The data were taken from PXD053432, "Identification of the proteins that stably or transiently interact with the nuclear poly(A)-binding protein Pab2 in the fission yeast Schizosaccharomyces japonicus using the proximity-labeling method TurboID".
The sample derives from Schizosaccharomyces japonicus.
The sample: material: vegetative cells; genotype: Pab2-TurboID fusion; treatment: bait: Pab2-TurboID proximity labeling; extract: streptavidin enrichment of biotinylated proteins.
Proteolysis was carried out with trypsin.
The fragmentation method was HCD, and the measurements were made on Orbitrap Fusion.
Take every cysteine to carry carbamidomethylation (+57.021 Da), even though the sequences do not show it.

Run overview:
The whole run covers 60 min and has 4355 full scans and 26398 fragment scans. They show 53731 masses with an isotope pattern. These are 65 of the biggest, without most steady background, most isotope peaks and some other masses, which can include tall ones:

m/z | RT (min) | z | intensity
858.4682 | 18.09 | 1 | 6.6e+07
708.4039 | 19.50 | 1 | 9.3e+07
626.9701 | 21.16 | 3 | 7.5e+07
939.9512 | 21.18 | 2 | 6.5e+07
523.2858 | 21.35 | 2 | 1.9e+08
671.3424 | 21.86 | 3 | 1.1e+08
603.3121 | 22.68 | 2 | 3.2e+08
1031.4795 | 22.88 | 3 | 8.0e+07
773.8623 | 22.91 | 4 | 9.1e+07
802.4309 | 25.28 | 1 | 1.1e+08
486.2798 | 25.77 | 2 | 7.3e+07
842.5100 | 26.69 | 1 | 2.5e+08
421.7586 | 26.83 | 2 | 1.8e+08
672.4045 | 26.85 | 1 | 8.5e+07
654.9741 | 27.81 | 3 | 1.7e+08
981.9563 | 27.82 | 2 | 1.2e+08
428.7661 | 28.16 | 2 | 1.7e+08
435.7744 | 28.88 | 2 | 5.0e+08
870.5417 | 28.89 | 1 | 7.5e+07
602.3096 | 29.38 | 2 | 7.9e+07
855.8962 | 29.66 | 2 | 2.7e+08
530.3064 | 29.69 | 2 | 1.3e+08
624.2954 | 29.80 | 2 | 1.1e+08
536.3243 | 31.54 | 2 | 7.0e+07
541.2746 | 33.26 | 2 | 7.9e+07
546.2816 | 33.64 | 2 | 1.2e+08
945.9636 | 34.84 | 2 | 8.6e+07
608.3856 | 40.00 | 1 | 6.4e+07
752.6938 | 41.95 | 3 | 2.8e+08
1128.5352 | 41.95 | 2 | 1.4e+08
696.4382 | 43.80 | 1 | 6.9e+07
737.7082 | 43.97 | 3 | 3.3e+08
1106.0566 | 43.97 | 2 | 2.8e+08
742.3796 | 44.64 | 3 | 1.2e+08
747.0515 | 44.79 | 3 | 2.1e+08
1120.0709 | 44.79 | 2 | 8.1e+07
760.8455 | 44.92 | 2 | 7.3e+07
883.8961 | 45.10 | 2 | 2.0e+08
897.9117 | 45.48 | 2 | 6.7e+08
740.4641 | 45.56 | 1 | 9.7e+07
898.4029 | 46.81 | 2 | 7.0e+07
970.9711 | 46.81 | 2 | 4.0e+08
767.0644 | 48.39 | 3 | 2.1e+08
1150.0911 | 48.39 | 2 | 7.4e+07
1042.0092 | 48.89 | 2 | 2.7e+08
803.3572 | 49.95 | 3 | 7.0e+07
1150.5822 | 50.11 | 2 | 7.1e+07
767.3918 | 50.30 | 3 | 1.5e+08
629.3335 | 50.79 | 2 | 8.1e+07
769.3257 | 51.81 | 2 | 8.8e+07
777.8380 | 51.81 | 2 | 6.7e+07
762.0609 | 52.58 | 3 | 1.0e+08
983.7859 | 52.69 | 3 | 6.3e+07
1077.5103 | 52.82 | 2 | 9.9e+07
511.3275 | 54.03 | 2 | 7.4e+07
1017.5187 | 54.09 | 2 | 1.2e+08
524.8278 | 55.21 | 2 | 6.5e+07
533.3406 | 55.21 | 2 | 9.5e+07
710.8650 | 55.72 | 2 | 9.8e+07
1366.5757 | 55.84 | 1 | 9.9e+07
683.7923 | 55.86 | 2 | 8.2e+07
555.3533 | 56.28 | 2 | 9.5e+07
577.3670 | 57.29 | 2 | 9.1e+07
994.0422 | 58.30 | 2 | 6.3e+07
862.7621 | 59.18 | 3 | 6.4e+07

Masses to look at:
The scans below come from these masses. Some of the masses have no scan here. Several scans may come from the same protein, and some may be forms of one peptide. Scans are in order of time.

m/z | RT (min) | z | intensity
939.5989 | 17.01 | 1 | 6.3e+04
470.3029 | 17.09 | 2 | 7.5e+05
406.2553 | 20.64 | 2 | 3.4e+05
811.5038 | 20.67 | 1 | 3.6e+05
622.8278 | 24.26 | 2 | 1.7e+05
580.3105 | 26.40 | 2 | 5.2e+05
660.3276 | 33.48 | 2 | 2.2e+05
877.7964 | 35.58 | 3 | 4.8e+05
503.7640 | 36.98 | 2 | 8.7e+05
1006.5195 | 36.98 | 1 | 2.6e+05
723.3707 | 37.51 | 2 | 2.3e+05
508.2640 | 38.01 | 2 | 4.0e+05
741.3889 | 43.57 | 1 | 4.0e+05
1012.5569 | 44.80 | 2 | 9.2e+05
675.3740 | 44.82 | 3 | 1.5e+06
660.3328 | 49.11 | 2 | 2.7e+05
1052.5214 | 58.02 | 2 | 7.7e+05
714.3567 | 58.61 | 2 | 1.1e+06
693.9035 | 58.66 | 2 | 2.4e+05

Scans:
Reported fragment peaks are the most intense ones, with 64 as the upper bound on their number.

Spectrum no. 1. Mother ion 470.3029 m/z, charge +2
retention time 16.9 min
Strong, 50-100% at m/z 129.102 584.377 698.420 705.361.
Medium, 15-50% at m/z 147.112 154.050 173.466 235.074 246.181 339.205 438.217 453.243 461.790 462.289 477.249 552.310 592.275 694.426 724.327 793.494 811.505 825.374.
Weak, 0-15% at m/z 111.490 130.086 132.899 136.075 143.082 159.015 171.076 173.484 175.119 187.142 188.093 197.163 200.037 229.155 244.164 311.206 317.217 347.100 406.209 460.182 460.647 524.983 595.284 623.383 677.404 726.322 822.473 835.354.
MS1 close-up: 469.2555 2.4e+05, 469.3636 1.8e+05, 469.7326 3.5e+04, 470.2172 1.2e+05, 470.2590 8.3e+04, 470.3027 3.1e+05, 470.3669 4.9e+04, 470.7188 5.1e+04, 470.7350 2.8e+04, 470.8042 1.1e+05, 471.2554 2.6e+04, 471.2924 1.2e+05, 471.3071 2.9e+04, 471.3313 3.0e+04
Candidate: KINPAVAVK (confidence 0.99)
Source protein: 40S ribosomal protein S26 (rps26a, B6K0H3)
Matched peaks: {"129.102": "y1-H2O", "130.086": "y1-NH3", "147.112": "y1", "229.155": "y2-NH3", "244.164": "y5^2", "246.181": "y2", "317.217": "y3", "339.205": "b3-NH3", "461.790": "parent-NH3^2", "462.289": "parent-NH3^2+i", "584.377": "y6", "623.383": "b6", "677.404": "b7-NH3", "694.426": "b7", "698.420": "y7", "793.494": "b8", "811.505": "y8"}

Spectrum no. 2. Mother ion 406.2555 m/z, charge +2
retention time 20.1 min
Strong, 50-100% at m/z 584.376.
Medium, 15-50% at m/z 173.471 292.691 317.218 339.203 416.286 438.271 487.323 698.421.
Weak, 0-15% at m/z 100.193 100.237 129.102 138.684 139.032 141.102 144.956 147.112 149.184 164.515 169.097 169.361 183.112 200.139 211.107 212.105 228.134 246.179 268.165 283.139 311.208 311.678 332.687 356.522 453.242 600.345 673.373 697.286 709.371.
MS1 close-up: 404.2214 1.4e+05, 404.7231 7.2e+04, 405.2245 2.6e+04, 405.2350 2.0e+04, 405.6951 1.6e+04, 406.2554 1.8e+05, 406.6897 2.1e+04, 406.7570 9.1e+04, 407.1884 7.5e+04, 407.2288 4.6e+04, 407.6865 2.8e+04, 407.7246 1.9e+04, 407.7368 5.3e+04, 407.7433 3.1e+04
Relative to scan 1, the neutral mass is about 128.09 Da lighter. Recurring here: that scan's y1, y2, y3, y6 and y7.
Candidate: INPAVAVK (confidence 0.99)
Source protein: 40S ribosomal protein S26 (rps26a, B6K0H3)
Matched peaks: {"129.102": "y1-H2O", "141.102": "internal PA-CO", "147.112": "y1", "169.097": "internal PA", "200.139": "a2", "211.107": "b2-NH3", "228.134": "b2", "246.179": "y2", "268.165": "internal PAV", "283.139": "internal NPA", "292.691": "y6^2", "317.218": "y3", "339.203": "internal PAVA", "416.286": "y4", "438.271": "internal PAVAV", "487.323": "y5", "584.376": "y6", "698.421": "y7"}

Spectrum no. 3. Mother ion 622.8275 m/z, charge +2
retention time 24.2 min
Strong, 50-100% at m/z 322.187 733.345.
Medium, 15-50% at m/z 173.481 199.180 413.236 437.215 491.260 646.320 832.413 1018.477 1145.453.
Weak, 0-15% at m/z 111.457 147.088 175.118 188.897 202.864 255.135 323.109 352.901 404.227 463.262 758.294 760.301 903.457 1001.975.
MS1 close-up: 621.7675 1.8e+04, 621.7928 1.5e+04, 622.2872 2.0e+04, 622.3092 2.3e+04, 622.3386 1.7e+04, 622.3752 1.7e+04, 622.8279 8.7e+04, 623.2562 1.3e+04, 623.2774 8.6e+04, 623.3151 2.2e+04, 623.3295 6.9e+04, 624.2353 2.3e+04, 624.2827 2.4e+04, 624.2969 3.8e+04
Candidate: LLDAVSGAQNEK (confidence 0.90)
Source protein: Ribosome biogenesis protein ERB1 (erb1, B6K1A5)
Matched peaks: {"199.180": "a2", "413.236": "b4", "646.320": "y6", "733.345": "y7", "832.413": "y8", "903.457": "y9", "1018.477": "y10"}

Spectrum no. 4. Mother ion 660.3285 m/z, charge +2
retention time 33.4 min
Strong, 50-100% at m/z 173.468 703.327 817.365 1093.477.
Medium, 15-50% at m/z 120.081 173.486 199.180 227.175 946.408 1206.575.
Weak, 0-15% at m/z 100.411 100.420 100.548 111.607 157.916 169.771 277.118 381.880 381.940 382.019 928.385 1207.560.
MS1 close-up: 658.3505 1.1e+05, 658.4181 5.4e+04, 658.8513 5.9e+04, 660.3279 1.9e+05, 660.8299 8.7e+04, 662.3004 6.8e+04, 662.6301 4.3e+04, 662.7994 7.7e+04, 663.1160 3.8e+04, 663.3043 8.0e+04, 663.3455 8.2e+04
Candidate: ILFENPDENTK (confidence 0.99)
Source protein: 26S proteasome regulatory subunit 4 homolog (rpt2, B6JWD7)
Matched peaks: {"120.081": "immonium F", "199.180": "a2", "227.175": "b2", "277.118": "internal FE", "703.327": "y6", "817.365": "y7", "946.408": "y8", "1093.477": "y9", "1206.575": "y10"}

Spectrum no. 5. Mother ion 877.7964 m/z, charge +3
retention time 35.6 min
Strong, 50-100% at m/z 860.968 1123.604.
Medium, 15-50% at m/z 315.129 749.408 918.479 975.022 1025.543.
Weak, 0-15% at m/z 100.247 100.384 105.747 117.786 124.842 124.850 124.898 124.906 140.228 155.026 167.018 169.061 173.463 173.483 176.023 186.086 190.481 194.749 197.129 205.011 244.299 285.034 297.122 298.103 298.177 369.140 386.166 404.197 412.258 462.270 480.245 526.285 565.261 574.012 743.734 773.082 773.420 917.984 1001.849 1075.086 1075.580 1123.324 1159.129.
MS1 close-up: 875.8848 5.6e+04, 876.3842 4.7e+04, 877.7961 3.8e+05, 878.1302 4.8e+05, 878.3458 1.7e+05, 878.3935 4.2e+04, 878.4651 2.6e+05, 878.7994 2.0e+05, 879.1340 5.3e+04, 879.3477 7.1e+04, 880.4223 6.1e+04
Candidate: ANEAPVTIDPSATSLNRPVNTAPAPK (confidence 0.90)
Source protein: Transcription factor Atf1 (atf1, B6JV63)
Matched peaks: {"169.061": "b2-NH3", "186.086": "b2", "197.129": "internal PV", "297.122": "b3-H2O", "298.103": "b3-NH3", "298.177": "y3-NH3", "315.129": "b3", "369.140": "b4-NH3", "386.166": "b4", "412.258": "y4", "526.285": "internal PVTID", "565.261": "b6-NH3", "773.082": "y23^3", "773.420": "y23^3+i", "860.968": "y17^2", "918.479": "y18^2", "975.022": "y19^2", "1025.543": "y20^2", "1075.086": "y21^2", "1075.580": "y21^2+i", "1123.604": "y22^2", "1159.129": "y23^2"}

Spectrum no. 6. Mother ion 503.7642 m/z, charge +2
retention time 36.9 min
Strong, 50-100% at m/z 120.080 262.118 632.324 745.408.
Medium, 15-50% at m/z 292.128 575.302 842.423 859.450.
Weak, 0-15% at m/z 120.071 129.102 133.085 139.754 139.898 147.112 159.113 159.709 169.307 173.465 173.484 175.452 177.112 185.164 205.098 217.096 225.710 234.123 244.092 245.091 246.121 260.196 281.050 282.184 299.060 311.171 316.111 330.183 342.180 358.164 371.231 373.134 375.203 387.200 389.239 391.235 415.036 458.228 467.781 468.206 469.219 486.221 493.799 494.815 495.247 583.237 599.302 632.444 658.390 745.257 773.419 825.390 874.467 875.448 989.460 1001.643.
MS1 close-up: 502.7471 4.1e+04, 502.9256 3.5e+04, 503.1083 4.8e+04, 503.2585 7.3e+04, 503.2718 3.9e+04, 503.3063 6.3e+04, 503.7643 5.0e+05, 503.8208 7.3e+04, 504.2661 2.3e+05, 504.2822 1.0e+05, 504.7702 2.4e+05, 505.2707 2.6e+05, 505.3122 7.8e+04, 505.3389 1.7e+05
Candidate: FNLGADELK (confidence 0.99)
Source protein: Profilin (cdc3, B6K8A4)
Matched peaks: {"120.080": "immonium F", "129.102": "y1-H2O", "147.112": "y1", "234.123": "a2", "244.092": "internal GAD", "245.091": "b2-NH3", "260.196": "y2", "262.118": "b2", "316.111": "internal ADE", "371.231": "y3-H2O", "373.134": "internal GADE", "375.203": "b3", "389.239": "y3", "495.247": "parent-NH3^2", "575.302": "y5", "632.324": "y6", "745.408": "y7", "842.423": "y8-NH3", "859.450": "y8"}

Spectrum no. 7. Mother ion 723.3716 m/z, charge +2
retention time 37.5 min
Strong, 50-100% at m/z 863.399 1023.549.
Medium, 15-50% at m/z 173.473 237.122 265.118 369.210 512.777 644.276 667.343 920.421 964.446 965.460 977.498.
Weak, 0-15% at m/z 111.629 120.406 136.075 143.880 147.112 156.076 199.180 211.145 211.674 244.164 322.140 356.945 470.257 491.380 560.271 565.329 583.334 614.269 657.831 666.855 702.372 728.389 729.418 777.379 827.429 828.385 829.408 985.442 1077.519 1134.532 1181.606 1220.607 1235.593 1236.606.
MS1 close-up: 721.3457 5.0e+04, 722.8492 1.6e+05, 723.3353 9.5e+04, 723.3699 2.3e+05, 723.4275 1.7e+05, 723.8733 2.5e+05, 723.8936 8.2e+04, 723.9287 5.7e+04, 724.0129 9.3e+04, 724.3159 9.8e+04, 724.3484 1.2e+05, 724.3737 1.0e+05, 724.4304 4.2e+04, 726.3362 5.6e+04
Candidate: LPTGLTPGANDSFR (confidence 0.90)
Source protein: Transcription factor Atf1 (atf1, B6JV63)
Matched peaks: {"211.145": "b2", "369.210": "b4", "470.257": "internal PTGLT", "565.329": "b6-H2O", "583.334": "b6", "657.831": "y13-H2O^2", "863.399": "y8", "964.446": "y9", "1077.519": "y10", "1134.532": "y11", "1235.593": "y12", "1236.606": "y12+i"}

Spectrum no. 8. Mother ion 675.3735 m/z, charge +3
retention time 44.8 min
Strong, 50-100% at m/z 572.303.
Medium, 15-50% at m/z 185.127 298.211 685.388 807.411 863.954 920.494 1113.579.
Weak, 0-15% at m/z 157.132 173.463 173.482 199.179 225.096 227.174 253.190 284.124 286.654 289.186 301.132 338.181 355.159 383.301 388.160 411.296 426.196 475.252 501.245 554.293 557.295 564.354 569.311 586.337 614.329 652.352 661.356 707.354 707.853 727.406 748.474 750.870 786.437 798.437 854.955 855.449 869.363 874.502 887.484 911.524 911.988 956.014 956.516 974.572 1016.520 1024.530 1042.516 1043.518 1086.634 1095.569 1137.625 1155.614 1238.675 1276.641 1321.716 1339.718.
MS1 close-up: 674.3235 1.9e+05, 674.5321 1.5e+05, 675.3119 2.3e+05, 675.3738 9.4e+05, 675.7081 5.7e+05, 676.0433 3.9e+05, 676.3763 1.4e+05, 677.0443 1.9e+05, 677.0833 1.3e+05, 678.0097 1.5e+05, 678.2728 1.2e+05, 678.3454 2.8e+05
Candidate: LAILISHYPETTLPGEAAK (confidence 0.99)
Source protein: Profilin (cdc3, B6K8A4)
Matched peaks: {"157.132": "a2", "185.127": "b2", "199.179": "internal IL-CO", "225.096": "internal SH", "227.174": "internal IL", "284.124": "internal PGE", "286.654": "y6^2", "289.186": "y3", "298.211": "b3", "301.132": "internal HY", "338.181": "internal ISH", "355.159": "internal PGEA", "383.301": "a4", "388.160": "internal SHY", "411.296": "b4", "426.196": "internal PGEAA", "475.252": "y5", "501.245": "internal ISHY", "554.293": "y6-H2O", "557.295": "y11^2", "569.311": "b10^2", "572.303": "y6", "661.356": "b12-H2O^2", "685.388": "y7", "707.354": "y13^2", "707.853": "y13^2+i", "748.474": "b7", "750.870": "y14^2", "786.437": "y8", "807.411": "y15^2", "854.955": "y16-H2O^2", "855.449": "y16-NH3^2", "863.954": "y16^2", "887.484": "y9", "911.524": "b8", "911.988": "y17-NH3^2", "920.494": "y17^2", "956.014": "y18^2", "956.516": "y18^2+i", "1016.520": "y10", "1095.569": "y11-H2O", "1113.579": "y11", "1137.625": "b10", "1238.675": "b11", "1276.641": "y12", "1321.716": "b12-H2O", "1339.718": "b12"}

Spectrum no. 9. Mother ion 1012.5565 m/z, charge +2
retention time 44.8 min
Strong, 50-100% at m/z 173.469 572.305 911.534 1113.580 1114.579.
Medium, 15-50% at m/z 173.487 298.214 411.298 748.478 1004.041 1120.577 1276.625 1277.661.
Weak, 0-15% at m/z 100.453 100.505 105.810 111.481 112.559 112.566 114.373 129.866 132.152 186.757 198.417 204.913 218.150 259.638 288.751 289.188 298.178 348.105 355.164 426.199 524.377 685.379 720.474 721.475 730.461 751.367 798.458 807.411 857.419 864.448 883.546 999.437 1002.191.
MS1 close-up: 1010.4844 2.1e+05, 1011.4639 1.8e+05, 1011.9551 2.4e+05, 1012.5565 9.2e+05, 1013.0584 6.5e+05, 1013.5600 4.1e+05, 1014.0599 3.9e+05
Same neutral mass as scan 8, in a different charge state and at about the same time. Shared peaks include that scan's b7, b8, y3, y6, y7, y11, y12 and y15^2.
Candidate: LAILISHYPETTLPGEAAK (confidence 0.99)
Source protein: Profilin (cdc3, B6K8A4)
Matched peaks: {"218.150": "y2", "289.188": "y3", "298.214": "b3", "355.164": "internal PGEA", "411.298": "b4", "426.199": "internal PGEAA", "524.377": "b5", "572.305": "y6", "685.379": "y7", "720.474": "a7", "730.461": "b7-H2O", "748.478": "b7", "807.411": "y15^2", "883.546": "a8", "911.534": "b8", "1004.041": "parent-NH3^2", "1113.580": "y11", "1114.579": "y11+i", "1276.625": "y12"}

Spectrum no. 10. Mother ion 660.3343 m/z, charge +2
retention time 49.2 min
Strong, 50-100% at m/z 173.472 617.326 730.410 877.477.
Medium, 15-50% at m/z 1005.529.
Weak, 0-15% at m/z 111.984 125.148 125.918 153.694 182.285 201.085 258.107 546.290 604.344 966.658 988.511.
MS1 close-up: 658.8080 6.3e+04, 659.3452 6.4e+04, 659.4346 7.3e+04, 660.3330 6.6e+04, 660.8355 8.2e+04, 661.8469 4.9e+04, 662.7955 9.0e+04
Candidate: GGAEQFIAEIER (confidence 0.90)
Source protein: T-complex protein 1 subunit eta (cct7, B6K1J7)
Matched peaks: {"258.107": "internal EQ", "546.290": "y4", "617.326": "y5", "730.410": "y6", "877.477": "y7", "988.511": "y8-NH3", "1005.529": "y8"}

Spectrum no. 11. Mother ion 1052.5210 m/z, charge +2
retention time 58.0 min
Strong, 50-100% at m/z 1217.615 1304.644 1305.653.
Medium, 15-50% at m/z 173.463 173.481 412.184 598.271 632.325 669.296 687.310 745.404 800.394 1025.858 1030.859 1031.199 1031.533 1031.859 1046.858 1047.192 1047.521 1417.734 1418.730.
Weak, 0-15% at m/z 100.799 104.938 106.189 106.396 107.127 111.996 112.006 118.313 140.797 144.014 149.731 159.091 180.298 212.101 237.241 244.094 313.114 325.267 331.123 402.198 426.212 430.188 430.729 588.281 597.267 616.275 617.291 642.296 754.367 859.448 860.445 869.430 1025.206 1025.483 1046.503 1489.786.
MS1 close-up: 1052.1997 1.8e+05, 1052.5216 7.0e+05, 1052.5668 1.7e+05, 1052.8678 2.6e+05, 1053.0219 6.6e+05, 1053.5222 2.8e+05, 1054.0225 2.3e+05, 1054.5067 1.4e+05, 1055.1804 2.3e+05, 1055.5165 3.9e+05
Compared with scan 6, the neutral mass is about 1097.51 Da heavier. Shared peaks include that scan's y6, y7 and y8.
Candidate: AGDSVWAISPNFNLGADELK (confidence 0.99)
Source protein: Profilin (cdc3, B6K8A4)
Matched peaks: {"159.091": "immonium W", "212.101": "internal PN", "244.094": "b3", "313.114": "b4-H2O", "331.123": "b4", "402.198": "a5", "412.184": "b5-H2O", "430.188": "b5", "588.281": "a6", "598.271": "b6-H2O", "616.275": "b6", "632.325": "y6", "669.296": "b7-H2O", "687.310": "b7", "745.404": "y7", "800.394": "b8", "859.448": "y8", "860.445": "y8+i", "869.430": "b9-H2O", "1217.615": "y11", "1304.644": "y12", "1305.653": "y12+i", "1417.734": "y13", "1418.730": "y13+i"}

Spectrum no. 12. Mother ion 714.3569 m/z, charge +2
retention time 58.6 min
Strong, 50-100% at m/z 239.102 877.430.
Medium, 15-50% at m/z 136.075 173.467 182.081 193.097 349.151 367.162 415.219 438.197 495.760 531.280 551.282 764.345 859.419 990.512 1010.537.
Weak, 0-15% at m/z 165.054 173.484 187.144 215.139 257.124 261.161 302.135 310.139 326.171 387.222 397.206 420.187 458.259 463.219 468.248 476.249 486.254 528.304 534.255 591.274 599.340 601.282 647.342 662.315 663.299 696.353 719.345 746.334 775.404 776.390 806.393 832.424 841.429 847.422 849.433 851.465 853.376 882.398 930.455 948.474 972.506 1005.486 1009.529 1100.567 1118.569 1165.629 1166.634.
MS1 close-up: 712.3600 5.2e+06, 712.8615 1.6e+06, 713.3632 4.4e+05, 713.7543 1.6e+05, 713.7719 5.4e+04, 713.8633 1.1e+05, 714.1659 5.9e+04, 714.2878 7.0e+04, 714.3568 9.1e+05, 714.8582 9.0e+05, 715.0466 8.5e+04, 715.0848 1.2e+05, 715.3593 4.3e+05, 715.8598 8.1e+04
Candidate: ITEALADYLAGAGY (confidence 0.99)
Source protein: Profilin (cdc3, B6K8A4)
Matched peaks: {"136.075": "immonium Y", "182.081": "y1", "187.144": "a2", "215.139": "b2", "239.102": "y2", "257.124": "internal AGAG", "302.135": "internal TEA", "310.139": "y3", "326.171": "b3-H2O", "349.151": "y4-H2O", "367.162": "y4", "387.222": "a4", "397.206": "b4-H2O", "415.219": "b4", "438.197": "y5", "463.219": "internal LADY", "528.304": "b5", "551.282": "y6", "599.340": "b6", "696.353": "b7-H2O", "849.433": "a8", "859.419": "b8-H2O", "877.430": "b8", "882.398": "y9-H2O", "972.506": "b9-H2O", "990.512": "b9", "1100.567": "b11-H2O", "1118.569": "b11"}

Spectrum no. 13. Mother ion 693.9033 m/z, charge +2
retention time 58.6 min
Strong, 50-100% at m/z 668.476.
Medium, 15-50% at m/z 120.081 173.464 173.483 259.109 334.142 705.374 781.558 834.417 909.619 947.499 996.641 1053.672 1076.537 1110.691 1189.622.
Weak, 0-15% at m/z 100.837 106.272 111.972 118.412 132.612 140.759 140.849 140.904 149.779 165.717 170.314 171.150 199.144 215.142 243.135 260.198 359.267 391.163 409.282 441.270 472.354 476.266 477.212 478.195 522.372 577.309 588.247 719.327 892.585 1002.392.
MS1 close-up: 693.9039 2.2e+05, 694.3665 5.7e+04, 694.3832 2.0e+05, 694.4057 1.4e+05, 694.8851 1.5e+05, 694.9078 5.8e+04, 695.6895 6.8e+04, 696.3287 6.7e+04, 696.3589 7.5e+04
Candidate: (ac)-SFGGSQIPVIVLK (confidence 0.99)
Source protein: T-complex protein 1 subunit eta (cct7, B6K1J7)
Matched peaks: {"120.081": "immonium F", "259.109": "b2-H2O", "260.198": "y2", "334.142": "b3", "359.267": "y3", "391.163": "b4", "409.282": "internal PVIV", "472.354": "y4", "478.195": "b5", "588.247": "b6-H2O", "668.476": "y6", "781.558": "y7", "892.585": "y8-NH3", "909.619": "y8", "996.641": "y9", "1053.672": "y10", "1110.691": "y11"}
Probable co-eluting peptide: VVLEIEQTFGPR, charge 2, m/z 694.38; its peaks: b2 199.144, b4 441.270, y4 476.266, y5 577.309, y6 705.374, y7 834.417, y8 947.499, y9 1076.537, y10 1189.622

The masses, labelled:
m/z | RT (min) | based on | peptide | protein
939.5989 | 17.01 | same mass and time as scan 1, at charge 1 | KINPAVAVK | rps26a
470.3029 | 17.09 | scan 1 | KINPAVAVK | rps26a
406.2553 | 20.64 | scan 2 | INPAVAVK | rps26a
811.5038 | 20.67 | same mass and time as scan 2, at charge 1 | INPAVAVK | rps26a
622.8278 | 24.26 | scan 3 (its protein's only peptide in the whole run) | LLDAVSGAQNEK | erb1 (rests on one peptide)
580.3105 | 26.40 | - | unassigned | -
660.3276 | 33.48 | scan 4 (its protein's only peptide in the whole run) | ILFENPDENTK | rpt2 (rests on one peptide)
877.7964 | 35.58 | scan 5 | ANEAPVTIDPSATSLNRPVNTAPAPK | atf1
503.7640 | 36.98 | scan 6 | FNLGADELK | cdc3
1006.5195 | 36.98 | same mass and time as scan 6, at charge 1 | FNLGADELK | cdc3
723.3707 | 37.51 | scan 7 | LPTGLTPGANDSFR | atf1
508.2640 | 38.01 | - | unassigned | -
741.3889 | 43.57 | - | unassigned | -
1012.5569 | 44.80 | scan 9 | LAILISHYPETTLPGEAAK | cdc3
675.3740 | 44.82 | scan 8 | LAILISHYPETTLPGEAAK | cdc3
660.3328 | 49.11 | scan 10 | GGAEQFIAEIER | cct7
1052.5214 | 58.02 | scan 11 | AGDSVWAISPNFNLGADELK | cdc3
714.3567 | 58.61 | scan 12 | ITEALADYLAGAGY | cdc3
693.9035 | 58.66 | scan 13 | (ac)-SFGGSQIPVIVLK | cct7

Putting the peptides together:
- Scans 1 and 2: 2 peptides of 40S ribosomal protein S26 (rps26a, B6K0H3). These scans cover residues 109-117 of its 119 residues.
- Scans 5 and 7: 2 peptides of Transcription factor Atf1 (atf1, B6JV63). These scans cover residues 254-267 and 448-473 of its 628 residues.
- Scans 6, 8, 9, 11 and 12: 4 peptides of Profilin (cdc3, B6K8A4). These scans cover residues 26-45 and 95-127 of its 127 residues.
- Scans 10 and 13: 2 peptides of T-complex protein 1 subunit eta (cct7, B6K1J7). These scans cover residues 2-14 and 381-392 of its 557 residues.